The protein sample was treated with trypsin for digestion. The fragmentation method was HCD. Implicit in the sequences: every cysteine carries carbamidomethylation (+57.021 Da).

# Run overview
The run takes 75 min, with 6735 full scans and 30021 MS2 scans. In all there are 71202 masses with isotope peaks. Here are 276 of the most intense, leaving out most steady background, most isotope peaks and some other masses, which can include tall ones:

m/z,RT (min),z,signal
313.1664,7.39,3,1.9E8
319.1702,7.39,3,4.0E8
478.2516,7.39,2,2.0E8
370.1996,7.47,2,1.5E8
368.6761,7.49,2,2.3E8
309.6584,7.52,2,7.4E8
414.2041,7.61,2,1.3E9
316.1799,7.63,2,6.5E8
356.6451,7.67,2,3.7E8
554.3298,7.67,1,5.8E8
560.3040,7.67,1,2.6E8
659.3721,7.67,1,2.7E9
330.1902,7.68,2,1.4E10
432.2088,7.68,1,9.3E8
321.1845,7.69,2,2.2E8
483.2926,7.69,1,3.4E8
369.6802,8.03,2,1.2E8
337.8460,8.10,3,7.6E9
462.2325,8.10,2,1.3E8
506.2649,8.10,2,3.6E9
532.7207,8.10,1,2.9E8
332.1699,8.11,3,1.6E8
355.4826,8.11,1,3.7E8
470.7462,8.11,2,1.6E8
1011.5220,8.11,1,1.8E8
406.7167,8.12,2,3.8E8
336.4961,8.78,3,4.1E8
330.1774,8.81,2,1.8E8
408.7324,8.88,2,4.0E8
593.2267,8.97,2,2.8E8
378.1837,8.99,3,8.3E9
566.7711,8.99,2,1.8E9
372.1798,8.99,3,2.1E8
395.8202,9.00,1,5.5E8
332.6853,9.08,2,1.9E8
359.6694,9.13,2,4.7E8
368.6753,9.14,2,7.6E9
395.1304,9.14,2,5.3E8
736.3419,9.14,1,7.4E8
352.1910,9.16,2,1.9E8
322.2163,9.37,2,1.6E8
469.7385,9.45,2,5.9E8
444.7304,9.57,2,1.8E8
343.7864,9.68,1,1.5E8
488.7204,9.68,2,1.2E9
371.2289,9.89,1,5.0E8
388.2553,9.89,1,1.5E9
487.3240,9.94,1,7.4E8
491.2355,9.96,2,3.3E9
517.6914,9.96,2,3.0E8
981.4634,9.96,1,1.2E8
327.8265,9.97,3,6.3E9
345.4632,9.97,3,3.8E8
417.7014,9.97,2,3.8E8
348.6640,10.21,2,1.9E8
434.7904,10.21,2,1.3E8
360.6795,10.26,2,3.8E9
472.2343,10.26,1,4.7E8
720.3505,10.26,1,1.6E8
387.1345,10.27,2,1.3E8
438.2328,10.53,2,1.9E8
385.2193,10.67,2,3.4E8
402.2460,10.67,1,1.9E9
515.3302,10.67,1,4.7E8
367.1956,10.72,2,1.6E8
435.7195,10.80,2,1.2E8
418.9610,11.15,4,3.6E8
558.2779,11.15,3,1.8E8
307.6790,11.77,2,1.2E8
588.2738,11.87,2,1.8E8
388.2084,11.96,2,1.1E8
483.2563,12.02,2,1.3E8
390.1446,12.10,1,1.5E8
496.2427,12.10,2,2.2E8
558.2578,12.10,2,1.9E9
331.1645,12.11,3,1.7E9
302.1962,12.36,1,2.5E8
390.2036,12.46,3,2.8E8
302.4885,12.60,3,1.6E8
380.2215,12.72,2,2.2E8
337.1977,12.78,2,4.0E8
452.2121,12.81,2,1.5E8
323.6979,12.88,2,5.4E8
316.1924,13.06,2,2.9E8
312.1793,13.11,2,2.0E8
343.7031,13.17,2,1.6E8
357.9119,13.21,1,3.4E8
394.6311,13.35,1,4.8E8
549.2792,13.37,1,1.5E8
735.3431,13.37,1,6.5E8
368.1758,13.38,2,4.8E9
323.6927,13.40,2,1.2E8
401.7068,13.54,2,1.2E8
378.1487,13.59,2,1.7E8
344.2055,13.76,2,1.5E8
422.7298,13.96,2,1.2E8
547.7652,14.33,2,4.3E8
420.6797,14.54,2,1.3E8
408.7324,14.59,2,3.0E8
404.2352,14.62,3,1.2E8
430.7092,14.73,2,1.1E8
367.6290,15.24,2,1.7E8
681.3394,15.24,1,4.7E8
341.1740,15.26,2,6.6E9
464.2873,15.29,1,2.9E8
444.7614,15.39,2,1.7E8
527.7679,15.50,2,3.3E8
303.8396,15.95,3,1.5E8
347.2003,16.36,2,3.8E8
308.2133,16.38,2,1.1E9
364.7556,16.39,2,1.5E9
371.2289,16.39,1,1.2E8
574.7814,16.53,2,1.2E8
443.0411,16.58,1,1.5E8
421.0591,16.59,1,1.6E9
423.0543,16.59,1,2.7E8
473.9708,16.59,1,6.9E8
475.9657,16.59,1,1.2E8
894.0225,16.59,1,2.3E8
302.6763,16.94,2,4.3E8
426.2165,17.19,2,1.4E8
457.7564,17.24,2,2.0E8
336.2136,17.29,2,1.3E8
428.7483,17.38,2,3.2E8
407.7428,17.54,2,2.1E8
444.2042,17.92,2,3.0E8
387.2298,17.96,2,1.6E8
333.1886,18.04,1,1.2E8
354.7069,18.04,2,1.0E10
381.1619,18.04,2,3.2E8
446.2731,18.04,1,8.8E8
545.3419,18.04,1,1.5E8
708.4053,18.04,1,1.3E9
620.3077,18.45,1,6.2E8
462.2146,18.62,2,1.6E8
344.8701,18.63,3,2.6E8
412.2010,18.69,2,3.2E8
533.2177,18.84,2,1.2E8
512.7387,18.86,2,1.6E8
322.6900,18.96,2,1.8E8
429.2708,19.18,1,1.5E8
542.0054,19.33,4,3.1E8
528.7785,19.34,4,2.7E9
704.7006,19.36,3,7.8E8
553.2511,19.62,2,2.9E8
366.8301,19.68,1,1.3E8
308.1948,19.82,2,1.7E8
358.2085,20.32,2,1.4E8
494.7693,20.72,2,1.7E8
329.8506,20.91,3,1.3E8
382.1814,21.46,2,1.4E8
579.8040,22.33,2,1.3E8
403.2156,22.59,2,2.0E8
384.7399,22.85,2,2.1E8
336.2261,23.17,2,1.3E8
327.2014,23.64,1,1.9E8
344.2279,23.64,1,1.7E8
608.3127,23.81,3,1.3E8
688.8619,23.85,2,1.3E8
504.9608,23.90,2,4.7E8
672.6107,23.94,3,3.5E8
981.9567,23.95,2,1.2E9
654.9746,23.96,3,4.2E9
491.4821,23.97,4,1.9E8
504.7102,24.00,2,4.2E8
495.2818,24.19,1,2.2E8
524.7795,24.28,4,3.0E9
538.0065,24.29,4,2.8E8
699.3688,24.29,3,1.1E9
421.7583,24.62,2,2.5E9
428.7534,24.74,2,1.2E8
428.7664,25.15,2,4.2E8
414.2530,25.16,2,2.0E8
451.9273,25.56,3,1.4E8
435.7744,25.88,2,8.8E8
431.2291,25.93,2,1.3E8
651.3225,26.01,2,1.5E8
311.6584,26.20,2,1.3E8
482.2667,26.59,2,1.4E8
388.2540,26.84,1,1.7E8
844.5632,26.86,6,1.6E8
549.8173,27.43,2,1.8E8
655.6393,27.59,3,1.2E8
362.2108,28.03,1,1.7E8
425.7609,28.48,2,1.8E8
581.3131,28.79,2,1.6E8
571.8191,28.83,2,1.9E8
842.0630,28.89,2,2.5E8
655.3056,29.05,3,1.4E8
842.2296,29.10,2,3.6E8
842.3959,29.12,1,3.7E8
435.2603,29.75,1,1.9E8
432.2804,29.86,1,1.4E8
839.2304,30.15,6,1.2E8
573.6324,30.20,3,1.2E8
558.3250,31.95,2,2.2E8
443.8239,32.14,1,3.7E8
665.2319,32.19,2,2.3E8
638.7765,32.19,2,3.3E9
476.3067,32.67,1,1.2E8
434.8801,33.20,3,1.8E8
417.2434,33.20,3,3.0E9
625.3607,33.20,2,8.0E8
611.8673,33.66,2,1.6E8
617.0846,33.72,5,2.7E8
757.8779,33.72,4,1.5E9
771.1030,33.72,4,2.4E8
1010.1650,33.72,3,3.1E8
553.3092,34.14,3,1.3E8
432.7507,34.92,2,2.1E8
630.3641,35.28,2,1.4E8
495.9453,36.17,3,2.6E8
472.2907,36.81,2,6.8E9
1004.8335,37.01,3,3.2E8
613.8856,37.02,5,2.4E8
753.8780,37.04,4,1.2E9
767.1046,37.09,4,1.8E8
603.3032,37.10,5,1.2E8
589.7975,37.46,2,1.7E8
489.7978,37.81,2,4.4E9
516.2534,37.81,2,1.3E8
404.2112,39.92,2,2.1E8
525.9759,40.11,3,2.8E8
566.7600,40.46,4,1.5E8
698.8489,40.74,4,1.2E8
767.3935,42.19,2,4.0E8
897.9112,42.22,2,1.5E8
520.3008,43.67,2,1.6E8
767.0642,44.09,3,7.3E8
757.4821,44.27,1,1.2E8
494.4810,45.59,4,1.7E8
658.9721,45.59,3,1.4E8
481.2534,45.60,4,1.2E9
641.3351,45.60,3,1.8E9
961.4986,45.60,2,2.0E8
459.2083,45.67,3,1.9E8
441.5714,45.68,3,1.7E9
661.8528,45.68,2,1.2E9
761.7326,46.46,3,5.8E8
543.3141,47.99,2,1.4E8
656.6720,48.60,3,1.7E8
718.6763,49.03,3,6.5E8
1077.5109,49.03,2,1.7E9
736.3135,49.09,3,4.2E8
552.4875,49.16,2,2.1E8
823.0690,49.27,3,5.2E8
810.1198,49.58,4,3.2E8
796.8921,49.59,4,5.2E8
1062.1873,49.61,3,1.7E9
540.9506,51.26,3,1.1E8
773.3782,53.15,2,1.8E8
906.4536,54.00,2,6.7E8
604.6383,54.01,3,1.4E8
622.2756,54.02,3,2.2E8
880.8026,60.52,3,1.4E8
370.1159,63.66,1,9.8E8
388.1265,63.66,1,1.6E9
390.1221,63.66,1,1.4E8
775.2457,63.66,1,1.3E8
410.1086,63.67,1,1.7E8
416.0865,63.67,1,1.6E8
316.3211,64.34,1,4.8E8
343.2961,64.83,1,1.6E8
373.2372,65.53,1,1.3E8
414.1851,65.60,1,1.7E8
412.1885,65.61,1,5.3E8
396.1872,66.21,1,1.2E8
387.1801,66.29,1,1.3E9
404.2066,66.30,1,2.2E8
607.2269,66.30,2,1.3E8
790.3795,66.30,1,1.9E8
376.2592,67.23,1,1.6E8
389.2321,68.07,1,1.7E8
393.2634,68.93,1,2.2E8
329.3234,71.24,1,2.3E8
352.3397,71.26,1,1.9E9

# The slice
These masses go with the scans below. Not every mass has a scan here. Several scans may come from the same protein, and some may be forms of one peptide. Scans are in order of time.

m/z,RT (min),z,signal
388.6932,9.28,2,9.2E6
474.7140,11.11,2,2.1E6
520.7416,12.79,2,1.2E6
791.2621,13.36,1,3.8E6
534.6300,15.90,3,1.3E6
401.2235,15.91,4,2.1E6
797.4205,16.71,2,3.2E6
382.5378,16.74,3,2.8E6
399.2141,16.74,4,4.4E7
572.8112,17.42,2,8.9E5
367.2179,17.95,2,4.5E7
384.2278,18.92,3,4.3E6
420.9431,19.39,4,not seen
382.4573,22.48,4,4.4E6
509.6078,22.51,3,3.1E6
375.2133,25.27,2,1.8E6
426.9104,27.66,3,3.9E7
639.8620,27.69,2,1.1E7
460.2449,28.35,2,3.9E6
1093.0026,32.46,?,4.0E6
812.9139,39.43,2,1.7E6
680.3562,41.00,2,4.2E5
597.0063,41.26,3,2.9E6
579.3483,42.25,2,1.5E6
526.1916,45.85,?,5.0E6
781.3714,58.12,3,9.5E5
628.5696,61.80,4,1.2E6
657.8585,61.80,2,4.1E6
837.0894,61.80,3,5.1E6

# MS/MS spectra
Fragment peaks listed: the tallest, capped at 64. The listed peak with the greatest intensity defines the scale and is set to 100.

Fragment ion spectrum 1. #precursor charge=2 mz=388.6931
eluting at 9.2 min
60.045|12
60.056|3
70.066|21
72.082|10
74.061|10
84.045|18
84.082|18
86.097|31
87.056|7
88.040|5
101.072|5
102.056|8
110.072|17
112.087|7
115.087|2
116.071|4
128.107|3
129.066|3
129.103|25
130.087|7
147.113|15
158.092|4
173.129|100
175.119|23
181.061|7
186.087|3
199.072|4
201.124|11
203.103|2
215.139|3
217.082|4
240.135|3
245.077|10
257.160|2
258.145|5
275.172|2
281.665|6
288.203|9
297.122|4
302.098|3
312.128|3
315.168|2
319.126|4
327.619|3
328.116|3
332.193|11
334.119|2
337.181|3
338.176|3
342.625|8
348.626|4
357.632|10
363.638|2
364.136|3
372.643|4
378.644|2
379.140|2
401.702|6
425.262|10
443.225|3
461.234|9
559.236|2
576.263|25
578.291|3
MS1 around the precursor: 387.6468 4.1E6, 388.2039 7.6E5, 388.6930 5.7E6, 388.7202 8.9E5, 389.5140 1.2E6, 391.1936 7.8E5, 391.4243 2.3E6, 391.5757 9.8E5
Proposed sequence: SLDEGQK (near certain, 99%)
Interpreted peaks: 147.113 y1+, 275.172 y2+, 332.193 y3+, 461.234 y4+, 576.263 y5+, 201.124 b2+, 129.103 y1-H2O+, 130.087 y1-NH3+, 257.160 y2-H2O+, 258.145 y2-NH3+, 315.168 y3-NH3+, 443.225 y4-H2O+, 559.236 y5-NH3+, 60.045 a1+, 173.129 a2+, 158.092 GQ-CO internal, 186.087 GQ internal, 217.082 DE-CO internal, 245.077 DE internal, 302.098 DEG internal, 84.045 E-H2O immonium, 84.082 K-NH3 immonium, 86.097 L/I immonium, 88.040 D immonium, 101.072 Q immonium, 102.056 E immonium

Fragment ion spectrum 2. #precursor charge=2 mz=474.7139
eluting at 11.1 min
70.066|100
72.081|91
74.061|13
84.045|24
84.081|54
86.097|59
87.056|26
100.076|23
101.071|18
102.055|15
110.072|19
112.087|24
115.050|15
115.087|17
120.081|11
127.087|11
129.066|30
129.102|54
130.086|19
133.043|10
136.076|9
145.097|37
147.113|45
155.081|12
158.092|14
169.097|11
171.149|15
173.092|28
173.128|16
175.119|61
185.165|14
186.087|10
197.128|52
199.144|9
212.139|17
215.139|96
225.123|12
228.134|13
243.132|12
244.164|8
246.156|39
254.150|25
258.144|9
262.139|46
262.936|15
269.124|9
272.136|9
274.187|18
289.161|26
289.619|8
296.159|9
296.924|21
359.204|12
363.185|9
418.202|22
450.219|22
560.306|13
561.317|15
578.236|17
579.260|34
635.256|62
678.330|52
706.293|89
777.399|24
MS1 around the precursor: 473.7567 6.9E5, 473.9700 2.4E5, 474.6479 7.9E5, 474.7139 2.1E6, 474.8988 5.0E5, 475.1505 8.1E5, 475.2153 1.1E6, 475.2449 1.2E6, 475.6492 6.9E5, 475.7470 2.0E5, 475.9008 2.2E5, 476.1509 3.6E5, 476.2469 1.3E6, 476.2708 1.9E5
Proposed sequence: EIAGCENR (near certain, 99%)
Interpreted peaks: 175.119 y1+, 289.161 y2+, 418.202 y3+, 578.236 y4+, 289.619 y4++, 635.256 y5+, 706.293 y6+, 243.132 b2+, 158.092 y1-NH3+, 272.136 y2-NH3+, 225.123 b2-H2O+, 296.159 b3-H2O+, 102.055 a1+, 215.139 a2+, 84.045 E-H2O immonium, 86.097 L/I immonium, 87.056 N immonium, 112.087 R-NH3 immonium, 133.043 C(cam) immonium

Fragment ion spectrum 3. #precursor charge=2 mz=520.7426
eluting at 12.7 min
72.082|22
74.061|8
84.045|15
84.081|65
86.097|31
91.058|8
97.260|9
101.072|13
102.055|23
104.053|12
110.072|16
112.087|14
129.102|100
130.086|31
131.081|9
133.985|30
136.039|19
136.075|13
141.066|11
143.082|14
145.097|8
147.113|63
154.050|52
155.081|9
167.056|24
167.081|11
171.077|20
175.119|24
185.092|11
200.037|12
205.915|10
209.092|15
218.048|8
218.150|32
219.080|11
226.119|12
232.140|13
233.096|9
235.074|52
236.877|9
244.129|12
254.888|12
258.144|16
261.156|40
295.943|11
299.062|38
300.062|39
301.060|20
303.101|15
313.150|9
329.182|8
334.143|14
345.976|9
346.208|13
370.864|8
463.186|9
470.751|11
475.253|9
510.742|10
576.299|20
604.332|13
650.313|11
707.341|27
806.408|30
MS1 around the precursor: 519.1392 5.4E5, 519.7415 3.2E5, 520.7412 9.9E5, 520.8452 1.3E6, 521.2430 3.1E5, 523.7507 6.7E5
Proposed sequence: SM(ox)VMTEAQK (near certain, 99%)
Interpreted peaks: 147.113 y1+, 346.208 y3+, 475.253 y4+, 576.299 y5+, 707.341 y6+, 806.408 y7+, 235.074 b2+, 334.143 b3+, 129.102 y1-H2O+, 130.086 y1-NH3+, 258.144 y2-NH3+, 329.182 y3-NH3+, 171.077 b2-CH4SO+, 72.082 V immonium, 74.061 T immonium, 84.045 E-H2O immonium, 84.081 K-NH3 immonium, 101.072 Q immonium, 102.055 E immonium, 104.053 M immonium

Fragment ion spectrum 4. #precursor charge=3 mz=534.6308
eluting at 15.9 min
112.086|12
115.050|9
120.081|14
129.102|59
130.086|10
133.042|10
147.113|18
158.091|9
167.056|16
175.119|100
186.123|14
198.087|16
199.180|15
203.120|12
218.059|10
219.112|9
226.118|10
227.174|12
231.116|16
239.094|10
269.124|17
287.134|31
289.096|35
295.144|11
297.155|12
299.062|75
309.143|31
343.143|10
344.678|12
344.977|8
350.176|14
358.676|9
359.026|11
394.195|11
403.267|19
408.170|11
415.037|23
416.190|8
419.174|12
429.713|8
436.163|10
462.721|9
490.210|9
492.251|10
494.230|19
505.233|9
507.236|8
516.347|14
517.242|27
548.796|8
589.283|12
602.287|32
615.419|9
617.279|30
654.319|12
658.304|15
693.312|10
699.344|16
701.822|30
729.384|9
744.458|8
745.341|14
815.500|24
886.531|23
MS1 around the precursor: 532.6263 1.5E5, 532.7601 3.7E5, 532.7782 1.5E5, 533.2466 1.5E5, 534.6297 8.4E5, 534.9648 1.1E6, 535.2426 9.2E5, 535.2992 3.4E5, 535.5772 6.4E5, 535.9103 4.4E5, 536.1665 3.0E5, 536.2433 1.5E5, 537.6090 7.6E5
Proposed sequence: GVHEGHVAAEVIAGKK (near certain, 99%)
Interpreted peaks: 147.113 y1+, 403.267 y4+, 516.347 y5+, 615.419 y6+, 744.458 y7+, 815.500 y8+, 886.531 y9+, 617.279 b6+, 309.143 b6++, 358.676 b7++, 394.195 b8++, 429.713 b9++, 494.230 b10++, 130.086 y1-NH3+, 129.102 a2+, 589.283 a6+

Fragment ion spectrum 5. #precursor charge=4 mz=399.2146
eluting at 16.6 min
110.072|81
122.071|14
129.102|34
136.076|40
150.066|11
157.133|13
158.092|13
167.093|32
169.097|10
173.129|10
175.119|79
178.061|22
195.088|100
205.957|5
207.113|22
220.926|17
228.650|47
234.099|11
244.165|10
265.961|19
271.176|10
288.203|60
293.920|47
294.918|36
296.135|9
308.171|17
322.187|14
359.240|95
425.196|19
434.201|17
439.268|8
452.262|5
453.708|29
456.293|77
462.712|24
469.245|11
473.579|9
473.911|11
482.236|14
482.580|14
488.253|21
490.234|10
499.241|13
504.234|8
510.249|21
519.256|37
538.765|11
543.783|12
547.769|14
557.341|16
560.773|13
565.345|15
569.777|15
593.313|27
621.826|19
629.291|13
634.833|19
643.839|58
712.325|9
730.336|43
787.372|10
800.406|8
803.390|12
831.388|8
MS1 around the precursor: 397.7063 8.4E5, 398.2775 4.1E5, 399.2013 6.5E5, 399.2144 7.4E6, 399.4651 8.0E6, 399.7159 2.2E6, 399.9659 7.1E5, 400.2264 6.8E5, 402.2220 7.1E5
Proposed sequence: not identified

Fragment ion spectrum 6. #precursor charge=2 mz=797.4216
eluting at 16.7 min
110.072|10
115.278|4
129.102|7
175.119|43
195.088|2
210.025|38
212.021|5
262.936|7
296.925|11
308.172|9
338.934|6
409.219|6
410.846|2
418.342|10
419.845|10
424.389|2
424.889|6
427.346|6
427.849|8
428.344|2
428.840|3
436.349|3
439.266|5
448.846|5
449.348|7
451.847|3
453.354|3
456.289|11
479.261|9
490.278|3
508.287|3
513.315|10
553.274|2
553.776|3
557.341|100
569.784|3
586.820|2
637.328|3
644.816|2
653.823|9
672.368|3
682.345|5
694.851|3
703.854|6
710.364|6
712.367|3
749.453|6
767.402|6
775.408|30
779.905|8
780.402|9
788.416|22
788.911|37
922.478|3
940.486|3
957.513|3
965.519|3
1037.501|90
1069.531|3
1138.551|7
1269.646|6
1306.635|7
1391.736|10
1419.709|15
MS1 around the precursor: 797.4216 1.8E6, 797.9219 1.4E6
Proposed sequence: unknown

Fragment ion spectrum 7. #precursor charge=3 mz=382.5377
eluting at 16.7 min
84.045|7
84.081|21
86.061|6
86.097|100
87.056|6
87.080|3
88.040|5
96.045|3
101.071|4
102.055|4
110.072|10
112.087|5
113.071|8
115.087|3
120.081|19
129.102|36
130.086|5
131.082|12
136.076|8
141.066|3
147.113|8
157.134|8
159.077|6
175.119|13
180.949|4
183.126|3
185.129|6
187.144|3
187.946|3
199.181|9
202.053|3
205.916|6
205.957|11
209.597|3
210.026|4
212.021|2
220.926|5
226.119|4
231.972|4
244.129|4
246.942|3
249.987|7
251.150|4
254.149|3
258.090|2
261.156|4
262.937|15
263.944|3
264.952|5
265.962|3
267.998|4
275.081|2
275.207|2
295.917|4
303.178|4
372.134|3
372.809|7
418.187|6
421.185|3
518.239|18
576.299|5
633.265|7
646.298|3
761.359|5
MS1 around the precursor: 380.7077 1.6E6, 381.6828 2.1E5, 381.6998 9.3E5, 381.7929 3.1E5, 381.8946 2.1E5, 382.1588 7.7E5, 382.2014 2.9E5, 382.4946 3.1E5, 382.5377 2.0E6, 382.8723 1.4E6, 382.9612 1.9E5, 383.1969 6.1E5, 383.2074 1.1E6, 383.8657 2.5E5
Proposed sequence: GTLIKDPCNK (near certain, 99%)
Interpreted peaks: 147.113 y1+, 261.156 y2+, 131.082 y2++, 421.185 y3+, 518.239 y4+, 633.265 y5+, 761.359 y6+, 159.077 b2+, 129.102 y1-H2O+, 130.086 y1-NH3+, 244.129 y2-NH3+, 141.066 b2-H2O+, 254.149 b3-H2O+, 372.134 PCN internal, 84.081 K-NH3 immonium, 86.097 L/I immonium, 87.056 N immonium, 88.040 D immonium

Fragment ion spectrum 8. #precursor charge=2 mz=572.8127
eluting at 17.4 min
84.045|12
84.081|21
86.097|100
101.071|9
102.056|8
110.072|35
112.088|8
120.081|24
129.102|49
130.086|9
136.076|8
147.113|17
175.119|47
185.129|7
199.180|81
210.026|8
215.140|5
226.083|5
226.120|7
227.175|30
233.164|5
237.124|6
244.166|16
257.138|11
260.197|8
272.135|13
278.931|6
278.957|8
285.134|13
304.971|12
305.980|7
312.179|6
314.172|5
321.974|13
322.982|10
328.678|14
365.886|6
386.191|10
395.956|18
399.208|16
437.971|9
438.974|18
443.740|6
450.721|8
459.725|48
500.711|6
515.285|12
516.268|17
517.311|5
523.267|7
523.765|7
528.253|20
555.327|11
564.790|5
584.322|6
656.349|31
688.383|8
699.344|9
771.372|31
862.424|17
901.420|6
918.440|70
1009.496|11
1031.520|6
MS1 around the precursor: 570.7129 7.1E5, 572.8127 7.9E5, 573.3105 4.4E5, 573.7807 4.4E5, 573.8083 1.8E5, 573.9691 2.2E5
Proposed sequence: LIFDKESHR (very likely, 90%)
Interpreted peaks: 175.119 y1+, 312.179 y2+, 399.208 y3+, 528.253 y4+, 656.349 y5+, 328.678 y5++, 771.372 y6+, 386.191 y6++, 918.440 y7+, 459.725 y7++, 1031.520 y8+, 516.268 y8++, 227.175 b2+, 901.420 y7-NH3+, 450.721 y7-H2O++, 199.180 a2+, 84.045 E-H2O immonium, 84.081 K-NH3 immonium, 86.097 L/I immonium, 102.056 E immonium, 110.072 H immonium, 112.088 R-NH3 immonium, 120.081 F immonium

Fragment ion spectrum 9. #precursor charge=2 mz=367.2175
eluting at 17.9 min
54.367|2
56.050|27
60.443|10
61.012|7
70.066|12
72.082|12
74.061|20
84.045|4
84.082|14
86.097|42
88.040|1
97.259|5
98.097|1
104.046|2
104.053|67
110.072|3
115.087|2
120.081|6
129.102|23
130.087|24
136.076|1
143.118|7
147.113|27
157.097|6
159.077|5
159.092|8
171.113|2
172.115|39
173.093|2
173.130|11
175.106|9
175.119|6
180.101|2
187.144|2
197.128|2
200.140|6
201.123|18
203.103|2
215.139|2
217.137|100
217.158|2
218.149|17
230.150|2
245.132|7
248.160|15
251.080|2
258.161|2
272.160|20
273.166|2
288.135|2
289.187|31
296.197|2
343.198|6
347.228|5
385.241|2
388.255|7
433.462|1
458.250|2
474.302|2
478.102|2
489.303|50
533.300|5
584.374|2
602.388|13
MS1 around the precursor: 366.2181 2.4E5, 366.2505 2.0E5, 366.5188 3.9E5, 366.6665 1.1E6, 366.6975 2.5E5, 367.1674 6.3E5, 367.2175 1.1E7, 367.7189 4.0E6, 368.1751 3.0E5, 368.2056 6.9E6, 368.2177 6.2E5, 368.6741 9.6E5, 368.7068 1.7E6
Proposed sequence: MITVAAK (near certain, 98%)
Interpreted peaks: 147.113 y1+, 218.149 y2+, 289.187 y3+, 388.255 y4+, 489.303 y5+, 602.388 y6+, 245.132 b2+, 129.102 y1-H2O+, 130.087 y1-NH3+, 200.140 y2-H2O+, 201.123 y2-NH3+, 272.160 y3-NH3+, 584.374 y6-H2O+, 217.137 a2+, 143.118 VA-CO internal, 171.113 VA internal, 187.144 IT-CO internal, 197.128 IT-H2O internal, 215.139 IT internal, 343.198 TVAA internal, 385.241 ITVA internal, 72.082 V immonium, 74.061 T immonium, 84.082 K-NH3 immonium, 86.097 L/I immonium, 104.053 M immonium

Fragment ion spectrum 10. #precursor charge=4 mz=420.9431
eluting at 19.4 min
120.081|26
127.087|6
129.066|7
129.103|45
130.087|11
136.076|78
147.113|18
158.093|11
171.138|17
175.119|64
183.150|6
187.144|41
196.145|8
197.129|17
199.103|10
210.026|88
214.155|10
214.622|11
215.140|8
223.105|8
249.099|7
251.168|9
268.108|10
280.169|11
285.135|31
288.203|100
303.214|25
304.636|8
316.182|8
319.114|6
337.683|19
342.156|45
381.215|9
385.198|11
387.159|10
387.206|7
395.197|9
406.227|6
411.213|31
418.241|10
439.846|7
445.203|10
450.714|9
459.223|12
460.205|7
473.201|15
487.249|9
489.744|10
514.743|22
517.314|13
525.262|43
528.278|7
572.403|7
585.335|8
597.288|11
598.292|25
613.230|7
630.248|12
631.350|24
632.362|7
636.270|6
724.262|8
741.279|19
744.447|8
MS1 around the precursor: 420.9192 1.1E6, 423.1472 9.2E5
Proposed sequence: FHGMYQQDDRDIR (near certain, 99%)
Interpreted peaks: 175.119 y1+, 288.203 y2+, 280.169 y4++, 337.683 y5++, 395.197 y6++, 459.223 y7++, 285.135 b2+, 342.156 b3+, 473.201 b4+, 158.093 y1-NH3+, 450.714 y7-NH3++, 514.743 y8-NH3++, 445.203 a4+, 120.081 F immonium, 136.076 Y immonium

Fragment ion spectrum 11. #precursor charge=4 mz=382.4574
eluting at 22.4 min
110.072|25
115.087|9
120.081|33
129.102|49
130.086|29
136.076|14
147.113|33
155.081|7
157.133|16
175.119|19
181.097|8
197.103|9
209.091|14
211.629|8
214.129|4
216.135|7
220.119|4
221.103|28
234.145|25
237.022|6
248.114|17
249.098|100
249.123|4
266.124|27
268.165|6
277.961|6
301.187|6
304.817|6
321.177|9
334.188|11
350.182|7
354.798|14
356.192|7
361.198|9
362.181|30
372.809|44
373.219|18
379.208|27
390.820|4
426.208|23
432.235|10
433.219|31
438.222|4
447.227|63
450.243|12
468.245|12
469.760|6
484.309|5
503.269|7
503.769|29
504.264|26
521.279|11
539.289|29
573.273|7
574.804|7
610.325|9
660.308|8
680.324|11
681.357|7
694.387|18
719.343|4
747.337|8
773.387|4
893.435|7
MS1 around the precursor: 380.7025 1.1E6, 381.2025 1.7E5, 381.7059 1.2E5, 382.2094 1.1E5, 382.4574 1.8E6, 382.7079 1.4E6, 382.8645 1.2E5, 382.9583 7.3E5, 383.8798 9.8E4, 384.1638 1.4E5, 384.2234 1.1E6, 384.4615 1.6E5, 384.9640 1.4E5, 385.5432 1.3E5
Proposed sequence: QHIAALGRPDFSSK (near certain, 99%)
Interpreted peaks: 147.113 y1+, 234.145 y2+, 321.177 y3+, 468.245 y4+, 680.324 y6+, 447.227 y8++, 503.769 y9++, 539.289 y10++, 574.804 y11++, 266.124 b2+, 379.208 b3+, 450.243 b4+, 521.279 b5+, 129.102 y1-H2O+, 130.086 y1-NH3+, 216.135 y2-H2O+, 438.222 y8-H2O++, 248.114 b2-H2O+, 249.098 b2-NH3+, 361.198 b3-H2O+, 362.181 b3-NH3+, 432.235 b4-H2O+, 433.219 b4-NH3+, 503.269 b5-H2O+, 214.129 GR internal, 426.208 GRPD internal, 110.072 H immonium, 120.081 F immonium

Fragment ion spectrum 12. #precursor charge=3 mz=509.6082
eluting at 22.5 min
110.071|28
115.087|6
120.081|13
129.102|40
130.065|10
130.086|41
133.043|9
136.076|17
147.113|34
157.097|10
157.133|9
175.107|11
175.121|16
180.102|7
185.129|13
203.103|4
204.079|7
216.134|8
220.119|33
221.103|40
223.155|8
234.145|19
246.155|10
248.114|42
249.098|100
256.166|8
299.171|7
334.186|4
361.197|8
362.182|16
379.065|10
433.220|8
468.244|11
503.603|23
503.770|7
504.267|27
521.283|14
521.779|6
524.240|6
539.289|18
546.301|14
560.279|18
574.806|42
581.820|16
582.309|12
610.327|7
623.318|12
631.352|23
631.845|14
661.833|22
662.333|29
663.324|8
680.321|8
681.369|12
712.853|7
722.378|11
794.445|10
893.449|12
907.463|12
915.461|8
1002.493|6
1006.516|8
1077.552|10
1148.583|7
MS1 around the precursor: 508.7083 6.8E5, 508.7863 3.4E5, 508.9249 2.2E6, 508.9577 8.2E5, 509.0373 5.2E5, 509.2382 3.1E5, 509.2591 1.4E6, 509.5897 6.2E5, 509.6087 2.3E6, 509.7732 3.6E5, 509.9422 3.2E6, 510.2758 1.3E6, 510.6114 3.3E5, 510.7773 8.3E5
Same neutral mass as scan 11, in a different charge state and at about the same time. Recurring here: that scan's b5+, y1+, y2+, y4+, y6+, y9++, y10++ and y11++.
Proposed sequence: QHIAALGRPDFSSK (near certain, 99%)
Interpreted peaks: 147.113 y1+, 234.145 y2+, 468.244 y4+, 680.321 y6+, 893.449 y8+, 503.770 y9++, 539.289 y10++, 574.806 y11++, 631.352 y12++, 521.283 b5+, 129.102 y1-H2O+, 130.086 y1-NH3+, 216.134 y2-H2O+, 248.114 b2-H2O+, 249.098 b2-NH3+, 361.197 b3-H2O+, 362.182 b3-NH3+, 433.220 b4-NH3+, 521.779 b10-NH3++, 503.603 parent-H2O+++, 157.133 IA-CO internal, 185.129 IA internal, 256.166 IAA internal, 110.071 H immonium, 120.081 F immonium

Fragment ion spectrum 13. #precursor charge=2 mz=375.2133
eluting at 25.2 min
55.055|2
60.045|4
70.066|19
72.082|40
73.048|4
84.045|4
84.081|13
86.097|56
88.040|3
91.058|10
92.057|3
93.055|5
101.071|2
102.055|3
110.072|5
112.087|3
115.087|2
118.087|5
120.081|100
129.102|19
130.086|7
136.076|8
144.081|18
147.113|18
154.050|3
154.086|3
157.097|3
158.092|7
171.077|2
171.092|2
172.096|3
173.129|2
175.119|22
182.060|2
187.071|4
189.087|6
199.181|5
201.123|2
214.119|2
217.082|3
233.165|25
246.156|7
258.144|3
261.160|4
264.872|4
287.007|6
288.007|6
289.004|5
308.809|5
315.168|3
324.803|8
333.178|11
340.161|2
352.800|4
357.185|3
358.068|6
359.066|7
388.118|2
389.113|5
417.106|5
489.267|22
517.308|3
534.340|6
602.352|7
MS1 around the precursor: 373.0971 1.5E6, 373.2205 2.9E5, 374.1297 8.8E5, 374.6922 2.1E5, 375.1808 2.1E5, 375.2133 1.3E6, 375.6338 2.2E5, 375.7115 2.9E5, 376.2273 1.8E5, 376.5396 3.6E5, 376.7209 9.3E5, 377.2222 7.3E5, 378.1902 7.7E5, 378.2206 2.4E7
Proposed sequence: FLGVGEK (very likely, 85%)
Interpreted peaks: 147.113 y1+, 333.178 y3+, 489.267 y5+, 602.352 y6+, 261.160 b2+, 129.102 y1-H2O+, 130.086 y1-NH3+, 258.144 y2-H2O+, 315.168 y3-H2O+, 233.165 a2+, 157.097 GV internal, 187.071 GE internal, 214.119 GVG internal, 72.082 V immonium, 84.045 E-H2O immonium, 84.081 K-NH3 immonium, 86.097 L/I immonium, 102.055 E immonium, 120.081 F immonium

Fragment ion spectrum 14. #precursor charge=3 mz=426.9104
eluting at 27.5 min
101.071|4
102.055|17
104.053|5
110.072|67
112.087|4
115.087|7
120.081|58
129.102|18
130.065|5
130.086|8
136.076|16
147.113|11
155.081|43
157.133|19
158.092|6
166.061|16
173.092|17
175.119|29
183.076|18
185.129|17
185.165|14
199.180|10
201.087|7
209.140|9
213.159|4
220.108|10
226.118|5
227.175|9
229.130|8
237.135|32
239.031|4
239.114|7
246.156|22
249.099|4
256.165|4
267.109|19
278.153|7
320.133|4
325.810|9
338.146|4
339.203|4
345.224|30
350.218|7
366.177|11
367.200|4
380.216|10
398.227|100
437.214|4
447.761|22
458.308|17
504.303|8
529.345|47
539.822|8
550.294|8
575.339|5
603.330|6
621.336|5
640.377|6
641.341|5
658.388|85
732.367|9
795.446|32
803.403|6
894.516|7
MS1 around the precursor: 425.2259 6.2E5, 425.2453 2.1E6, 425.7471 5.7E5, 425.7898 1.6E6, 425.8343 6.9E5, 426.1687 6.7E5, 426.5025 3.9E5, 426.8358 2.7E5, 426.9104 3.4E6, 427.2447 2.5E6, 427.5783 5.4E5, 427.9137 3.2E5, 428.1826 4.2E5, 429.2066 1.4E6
Proposed sequence: EAALVHEALVAR (near certain, 99%)
Interpreted peaks: 175.119 y1+, 246.156 y2+, 345.224 y3+, 458.308 y4+, 529.345 y5+, 658.388 y6+, 795.446 y7+, 398.227 y7++, 894.516 y8+, 447.761 y8++, 504.303 y9++, 539.822 y10++, 575.339 y11++, 201.087 b2+, 621.336 b6+, 158.092 y1-NH3+, 229.130 y2-NH3+, 640.377 y6-H2O+, 183.076 b2-H2O+, 367.200 b4-H2O+, 603.330 b6-H2O+, 732.367 b7-H2O+, 803.403 b8-H2O+, 102.055 a1+, 173.092 a2+, 157.133 AL-CO internal, 185.129 AL internal, 185.165 LV-CO internal, 209.140 VH-CO internal, 213.159 LV internal, 237.135 VH internal, 239.114 HE-CO internal, 249.099 HE-H2O internal, 256.165 AAL internal, 267.109 HE internal, 320.133 HEA-H2O internal, 338.146 HEA internal, 350.218 LVH internal, 366.177 VHE internal, 437.214 VHEA internal, 110.072 H immonium, 112.087 R-NH3 immonium

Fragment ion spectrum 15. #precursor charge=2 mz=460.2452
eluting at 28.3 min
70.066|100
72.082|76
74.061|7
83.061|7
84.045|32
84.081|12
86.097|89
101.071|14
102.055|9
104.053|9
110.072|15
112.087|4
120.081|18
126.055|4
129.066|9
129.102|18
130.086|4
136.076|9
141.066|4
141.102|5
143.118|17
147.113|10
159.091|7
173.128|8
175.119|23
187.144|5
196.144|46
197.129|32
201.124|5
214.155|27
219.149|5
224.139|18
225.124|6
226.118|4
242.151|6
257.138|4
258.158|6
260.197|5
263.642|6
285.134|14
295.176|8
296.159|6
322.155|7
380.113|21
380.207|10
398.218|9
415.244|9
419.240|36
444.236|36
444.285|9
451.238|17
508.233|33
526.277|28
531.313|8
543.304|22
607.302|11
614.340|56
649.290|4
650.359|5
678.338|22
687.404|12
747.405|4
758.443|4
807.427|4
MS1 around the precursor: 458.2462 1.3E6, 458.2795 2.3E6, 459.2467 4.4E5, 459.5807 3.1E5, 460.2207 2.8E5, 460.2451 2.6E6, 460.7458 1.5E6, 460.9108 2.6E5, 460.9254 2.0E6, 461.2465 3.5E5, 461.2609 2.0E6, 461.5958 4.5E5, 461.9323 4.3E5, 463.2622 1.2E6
Proposed sequence: QLAVWM(ox)R (near certain, 99%)
Interpreted peaks: 175.119 y1+, 322.155 y2+, 508.233 y3+, 607.302 y4+, 678.338 y5+, 242.151 b2+, 258.158 y2-CH4SO+, 444.236 y3-CH4SO+, 543.304 y4-CH4SO+, 614.340 y5-CH4SO+, 224.139 b2-H2O+, 225.124 b2-NH3+, 295.176 b3-H2O+, 296.159 b3-NH3+, 101.071 a1+, 214.155 a2+, 451.238 parent-H2O++, 72.082 V immonium, 84.045 Q-NH3 immonium, 86.097 L/I immonium, 104.053 M immonium, 112.087 R-NH3 immonium, 159.091 W immonium

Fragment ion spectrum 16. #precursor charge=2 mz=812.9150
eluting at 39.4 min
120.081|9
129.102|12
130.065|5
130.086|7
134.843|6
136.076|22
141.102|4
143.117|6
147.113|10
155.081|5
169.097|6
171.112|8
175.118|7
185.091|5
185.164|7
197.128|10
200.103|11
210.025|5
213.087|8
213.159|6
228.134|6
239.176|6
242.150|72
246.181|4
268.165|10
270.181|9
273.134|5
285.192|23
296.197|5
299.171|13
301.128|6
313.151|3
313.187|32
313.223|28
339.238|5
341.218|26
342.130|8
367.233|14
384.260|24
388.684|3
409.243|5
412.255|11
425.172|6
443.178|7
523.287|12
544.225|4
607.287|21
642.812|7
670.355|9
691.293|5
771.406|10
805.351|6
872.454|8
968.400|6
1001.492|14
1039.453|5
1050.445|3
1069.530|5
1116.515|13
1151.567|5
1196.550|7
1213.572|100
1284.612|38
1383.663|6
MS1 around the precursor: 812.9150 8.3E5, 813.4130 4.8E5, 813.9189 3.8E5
Proposed sequence: not identified

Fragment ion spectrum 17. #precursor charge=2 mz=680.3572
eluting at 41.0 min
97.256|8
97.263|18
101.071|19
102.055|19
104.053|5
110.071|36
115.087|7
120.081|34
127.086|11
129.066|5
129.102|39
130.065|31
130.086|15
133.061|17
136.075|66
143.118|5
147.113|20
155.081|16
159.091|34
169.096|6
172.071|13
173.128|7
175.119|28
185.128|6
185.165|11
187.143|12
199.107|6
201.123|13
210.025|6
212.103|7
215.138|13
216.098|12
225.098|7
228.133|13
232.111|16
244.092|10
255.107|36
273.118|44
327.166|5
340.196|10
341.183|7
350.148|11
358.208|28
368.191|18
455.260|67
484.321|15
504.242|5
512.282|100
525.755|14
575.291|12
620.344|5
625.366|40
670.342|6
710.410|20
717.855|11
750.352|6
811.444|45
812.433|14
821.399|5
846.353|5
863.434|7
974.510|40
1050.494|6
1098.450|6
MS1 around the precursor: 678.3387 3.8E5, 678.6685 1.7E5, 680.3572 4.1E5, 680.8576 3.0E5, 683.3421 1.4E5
Proposed sequence: GNTLYWIGPPGGK (near certain, 99%)
Interpreted peaks: 147.113 y1+, 358.208 y4+, 455.260 y5+, 512.282 y6+, 625.366 y7+, 811.444 y8+, 974.510 y9+, 172.071 b2+, 273.118 b3+, 129.102 y1-H2O+, 130.086 y1-NH3+, 340.196 y4-H2O+, 341.183 y4-NH3+, 255.107 b3-H2O+, 368.191 b4-H2O+, 127.086 GP-CO internal, 155.081 GP internal, 187.143 TL-CO internal, 212.103 PGG internal, 215.138 TL internal, 216.098 NT internal, 350.148 YW internal, 136.075 Y immonium, 159.091 W immonium

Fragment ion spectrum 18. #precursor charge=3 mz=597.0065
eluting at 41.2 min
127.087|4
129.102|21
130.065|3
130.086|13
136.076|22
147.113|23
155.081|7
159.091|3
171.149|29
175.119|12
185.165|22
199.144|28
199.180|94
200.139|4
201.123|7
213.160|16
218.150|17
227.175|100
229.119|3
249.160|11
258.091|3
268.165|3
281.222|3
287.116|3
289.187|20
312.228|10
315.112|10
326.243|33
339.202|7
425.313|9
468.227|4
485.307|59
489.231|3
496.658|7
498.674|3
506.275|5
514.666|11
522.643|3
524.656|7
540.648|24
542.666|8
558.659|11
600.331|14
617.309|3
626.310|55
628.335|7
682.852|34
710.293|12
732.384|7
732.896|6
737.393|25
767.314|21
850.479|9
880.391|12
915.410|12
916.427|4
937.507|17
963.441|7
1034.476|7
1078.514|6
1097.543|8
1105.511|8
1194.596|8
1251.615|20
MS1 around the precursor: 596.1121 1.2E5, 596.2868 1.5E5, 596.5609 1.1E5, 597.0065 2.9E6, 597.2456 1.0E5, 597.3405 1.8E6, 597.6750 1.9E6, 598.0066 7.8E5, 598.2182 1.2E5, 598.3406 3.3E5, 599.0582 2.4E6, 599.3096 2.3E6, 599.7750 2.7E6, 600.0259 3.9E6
Proposed sequence: LLVVIGPCSIHDPVAAK (near certain, 99%)
Interpreted peaks: 147.113 y1+, 218.150 y2+, 289.187 y3+, 485.307 y5+, 600.331 y6+, 737.393 y7+, 850.479 y8+, 937.507 y9+, 1097.543 y10+, 1194.596 y11+, 1251.615 y12+, 626.310 y12++, 682.852 y13++, 732.384 y14++, 227.175 b2+, 326.243 b3+, 425.313 b4+, 129.102 y1-H2O+, 130.086 y1-NH3+, 200.139 y2-H2O+, 201.123 y2-NH3+, 617.309 y12-H2O++, 199.180 a2+, 127.087 GP-CO internal, 155.081 GP internal, 171.149 VV-CO internal, 185.165 LV-CO internal, 199.144 VV internal, 213.160 LV internal, 258.091 PC internal, 268.165 IGP internal, 312.228 LVV internal, 315.112 GPC internal, 339.202 PVAA internal, 710.293 PCSIHD internal

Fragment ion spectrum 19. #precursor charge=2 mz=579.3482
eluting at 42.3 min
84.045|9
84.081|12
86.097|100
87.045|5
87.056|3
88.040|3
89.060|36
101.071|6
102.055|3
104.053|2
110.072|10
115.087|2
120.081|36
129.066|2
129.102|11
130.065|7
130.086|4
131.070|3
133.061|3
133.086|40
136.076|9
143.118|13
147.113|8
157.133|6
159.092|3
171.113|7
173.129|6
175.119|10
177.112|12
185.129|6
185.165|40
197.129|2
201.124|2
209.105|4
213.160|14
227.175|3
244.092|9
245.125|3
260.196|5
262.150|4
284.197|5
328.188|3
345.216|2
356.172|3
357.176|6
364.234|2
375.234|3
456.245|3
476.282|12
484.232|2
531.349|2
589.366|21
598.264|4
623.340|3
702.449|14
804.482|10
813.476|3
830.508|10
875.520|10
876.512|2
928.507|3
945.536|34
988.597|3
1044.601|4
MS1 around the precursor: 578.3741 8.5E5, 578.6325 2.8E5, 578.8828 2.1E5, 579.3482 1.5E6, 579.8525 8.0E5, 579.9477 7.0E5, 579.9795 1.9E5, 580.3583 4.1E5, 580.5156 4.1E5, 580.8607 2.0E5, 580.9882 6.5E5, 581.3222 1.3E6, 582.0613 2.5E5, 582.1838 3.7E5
Proposed sequence: LVDQLLTLSR (near certain, 99%)
Interpreted peaks: 175.119 y1+, 262.150 y2+, 375.234 y3+, 476.282 y4+, 589.366 y5+, 702.449 y6+, 830.508 y7+, 945.536 y8+, 1044.601 y9+, 213.160 b2+, 328.188 b3+, 456.245 b4+, 245.125 y2-NH3+, 813.476 y7-NH3+, 928.507 y8-NH3+, 185.165 a2+, 173.129 LS-CO internal, 201.124 LS internal, 227.175 LL internal, 244.092 DQ internal, 357.176 DQL internal, 84.045 Q-NH3 immonium, 86.097 L/I immonium, 88.040 D immonium, 101.071 Q immonium

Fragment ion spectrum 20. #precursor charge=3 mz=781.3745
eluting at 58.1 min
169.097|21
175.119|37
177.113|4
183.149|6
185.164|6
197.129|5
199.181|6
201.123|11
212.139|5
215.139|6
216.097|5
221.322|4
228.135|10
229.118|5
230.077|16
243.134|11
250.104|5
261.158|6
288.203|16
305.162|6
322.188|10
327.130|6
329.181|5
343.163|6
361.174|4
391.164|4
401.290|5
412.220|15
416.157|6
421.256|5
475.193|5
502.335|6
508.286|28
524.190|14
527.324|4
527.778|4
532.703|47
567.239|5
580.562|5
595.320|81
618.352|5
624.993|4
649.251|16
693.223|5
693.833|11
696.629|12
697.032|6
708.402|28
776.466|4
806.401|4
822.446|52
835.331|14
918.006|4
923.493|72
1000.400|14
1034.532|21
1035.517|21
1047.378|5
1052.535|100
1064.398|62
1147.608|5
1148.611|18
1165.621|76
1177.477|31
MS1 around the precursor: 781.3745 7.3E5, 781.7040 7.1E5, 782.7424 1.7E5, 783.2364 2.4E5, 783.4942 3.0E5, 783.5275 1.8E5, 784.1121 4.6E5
Proposed sequence: none found

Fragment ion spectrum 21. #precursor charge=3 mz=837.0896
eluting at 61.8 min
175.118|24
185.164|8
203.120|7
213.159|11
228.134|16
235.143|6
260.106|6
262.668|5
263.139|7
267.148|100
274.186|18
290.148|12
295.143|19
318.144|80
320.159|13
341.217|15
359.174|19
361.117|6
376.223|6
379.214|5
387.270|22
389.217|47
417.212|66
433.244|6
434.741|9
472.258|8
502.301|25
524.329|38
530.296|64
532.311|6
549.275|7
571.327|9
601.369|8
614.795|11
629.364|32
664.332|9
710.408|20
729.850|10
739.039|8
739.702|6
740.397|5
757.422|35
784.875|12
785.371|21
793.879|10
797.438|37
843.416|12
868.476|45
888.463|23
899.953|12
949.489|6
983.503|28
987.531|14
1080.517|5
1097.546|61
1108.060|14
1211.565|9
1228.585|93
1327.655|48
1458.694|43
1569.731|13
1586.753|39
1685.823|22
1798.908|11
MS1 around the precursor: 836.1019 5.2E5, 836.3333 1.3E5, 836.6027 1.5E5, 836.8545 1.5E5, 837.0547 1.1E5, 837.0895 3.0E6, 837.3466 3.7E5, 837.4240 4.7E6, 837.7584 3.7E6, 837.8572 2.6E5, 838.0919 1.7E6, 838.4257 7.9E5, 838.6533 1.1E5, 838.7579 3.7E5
Proposed sequence: FFPGYVLVQMVMNDASWHLVR (near certain, 99%)
Interpreted peaks: 175.118 y1+, 274.186 y2+, 387.270 y3+, 524.329 y4+, 262.668 y4++, 710.408 y5+, 797.438 y6+, 868.476 y7+, 434.741 y7++, 983.503 y8+, 1097.546 y9+, 549.275 y9++, 1228.585 y10+, 614.795 y10++, 1327.655 y11+, 664.332 y11++, 1458.694 y12+, 729.850 y12++, 1586.753 y13+, 793.879 y13++, 1685.823 y14+, 843.416 y14++, 1798.908 y15+, 899.953 y15++, 949.489 y16++, 1108.060 y19++, 739.039 y19+++, 295.143 b2+, 1080.517 y9-NH3+, 1211.565 y10-NH3+, 1569.731 y13-NH3+, 784.875 y13-H2O++, 785.371 y13-NH3++, 267.148 a2+, 185.164 VL-CO internal, 213.159 VL internal, 228.134 VQ internal, 235.143 YV-CO internal, 260.106 QM internal, 263.139 YV internal, 318.144 PGY internal, 320.159 GYV internal, 341.217 LVQ internal, 359.174 VQM internal, 361.117 MND internal, 376.223 YVL internal, 417.212 PGYV internal, 433.244 GYVL internal, 472.258 LVQM internal, 530.296 PGYVL internal, 629.364 PGYVLV internal

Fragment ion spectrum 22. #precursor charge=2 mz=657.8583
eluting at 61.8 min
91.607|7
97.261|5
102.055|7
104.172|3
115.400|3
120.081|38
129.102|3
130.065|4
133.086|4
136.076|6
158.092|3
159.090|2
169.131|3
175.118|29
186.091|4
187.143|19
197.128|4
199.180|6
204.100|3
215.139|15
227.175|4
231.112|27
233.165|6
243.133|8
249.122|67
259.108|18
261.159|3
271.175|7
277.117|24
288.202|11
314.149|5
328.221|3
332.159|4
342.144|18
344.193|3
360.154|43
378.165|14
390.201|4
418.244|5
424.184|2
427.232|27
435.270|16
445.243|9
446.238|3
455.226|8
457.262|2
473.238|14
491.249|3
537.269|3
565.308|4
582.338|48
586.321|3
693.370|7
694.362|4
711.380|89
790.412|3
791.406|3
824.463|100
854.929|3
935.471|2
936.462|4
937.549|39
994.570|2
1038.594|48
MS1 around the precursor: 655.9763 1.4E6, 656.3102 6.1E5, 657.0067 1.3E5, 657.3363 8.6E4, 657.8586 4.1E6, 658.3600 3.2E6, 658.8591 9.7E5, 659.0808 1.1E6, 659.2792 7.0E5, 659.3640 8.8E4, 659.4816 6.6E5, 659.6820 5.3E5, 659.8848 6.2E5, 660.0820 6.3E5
Proposed sequence: no peptide assigned

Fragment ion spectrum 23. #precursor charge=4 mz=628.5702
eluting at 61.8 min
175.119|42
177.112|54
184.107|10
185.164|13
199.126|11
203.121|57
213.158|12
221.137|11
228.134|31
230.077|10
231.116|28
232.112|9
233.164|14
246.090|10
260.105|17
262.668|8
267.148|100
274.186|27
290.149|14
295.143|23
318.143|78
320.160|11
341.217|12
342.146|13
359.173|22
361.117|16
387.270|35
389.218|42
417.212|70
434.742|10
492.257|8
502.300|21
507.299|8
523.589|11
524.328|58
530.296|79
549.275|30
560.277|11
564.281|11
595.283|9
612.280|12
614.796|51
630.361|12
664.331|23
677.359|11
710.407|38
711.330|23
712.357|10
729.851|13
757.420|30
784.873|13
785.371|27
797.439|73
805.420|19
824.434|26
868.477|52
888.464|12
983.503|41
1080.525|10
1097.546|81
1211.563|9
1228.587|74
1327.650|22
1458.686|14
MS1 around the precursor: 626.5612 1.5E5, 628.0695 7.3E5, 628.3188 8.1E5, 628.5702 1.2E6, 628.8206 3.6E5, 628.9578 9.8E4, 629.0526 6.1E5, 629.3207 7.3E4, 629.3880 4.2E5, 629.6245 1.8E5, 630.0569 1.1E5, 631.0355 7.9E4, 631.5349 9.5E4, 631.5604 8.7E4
Proposed sequence: FFPGYVLVQMVMNDASWHLVR via the M+2 peak (near certain, 99%)
Interpreted peaks: 175.119 y1+, 274.186 y2+, 387.270 y3+, 524.328 y4+, 262.668 y4++, 710.407 y5+, 797.439 y6+, 868.477 y7+, 434.742 y7++, 983.503 y8+, 492.257 y8++, 1097.546 y9+, 549.275 y9++, 1228.587 y10+, 614.796 y10++, 1327.650 y11+, 664.331 y11++, 1458.686 y12+, 729.851 y12++, 295.143 b2+, 612.280 b5+, 824.434 b7+, 507.299 y4-NH3+, 1080.525 y9-NH3+, 1211.563 y10-NH3+, 784.873 y13-H2O++, 785.371 y13-NH3++, 267.148 a2+, 185.164 VL-CO internal, 203.121 MV-CO internal, 213.158 VL internal, 228.134 VQ internal, 230.077 ND internal, 231.116 MV internal, 232.112 QM-CO internal, 246.090 MN internal, 260.105 QM internal, 318.143 PGY internal, 320.160 GYV internal, 341.217 LVQ internal, 359.173 VQM internal, 361.117 MND internal, 417.212 PGYV internal, 530.296 PGYVL internal

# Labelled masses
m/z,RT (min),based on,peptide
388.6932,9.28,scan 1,SLDEGQK
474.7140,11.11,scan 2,EIAGCENR
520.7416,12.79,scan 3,SM(ox)VMTEAQK
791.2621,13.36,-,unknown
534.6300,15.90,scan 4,GVHEGHVAAEVIAGKK
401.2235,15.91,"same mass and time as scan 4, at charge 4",GVHEGHVAAEVIAGKK
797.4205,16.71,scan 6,unknown
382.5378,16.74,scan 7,GTLIKDPCNK
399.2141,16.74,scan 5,unknown
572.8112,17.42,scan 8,LIFDKESHR
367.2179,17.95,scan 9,MITVAAK
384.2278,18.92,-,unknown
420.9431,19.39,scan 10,FHGMYQQDDRDIR
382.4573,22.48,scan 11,QHIAALGRPDFSSK
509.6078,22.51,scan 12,QHIAALGRPDFSSK
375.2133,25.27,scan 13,FLGVGEK
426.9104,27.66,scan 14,EAALVHEALVAR
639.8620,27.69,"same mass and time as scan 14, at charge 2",EAALVHEALVAR
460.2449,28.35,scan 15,QLAVWM(ox)R
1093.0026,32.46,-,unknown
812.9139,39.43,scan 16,unknown
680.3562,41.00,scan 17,GNTLYWIGPPGGK
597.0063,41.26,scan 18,LLVVIGPCSIHDPVAAK
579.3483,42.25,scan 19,LVDQLLTLSR
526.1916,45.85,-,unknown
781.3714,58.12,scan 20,unknown
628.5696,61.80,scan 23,FFPGYVLVQMVMNDASWHLVR via the M+2 peak
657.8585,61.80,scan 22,unknown
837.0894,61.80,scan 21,FFPGYVLVQMVMNDASWHLVR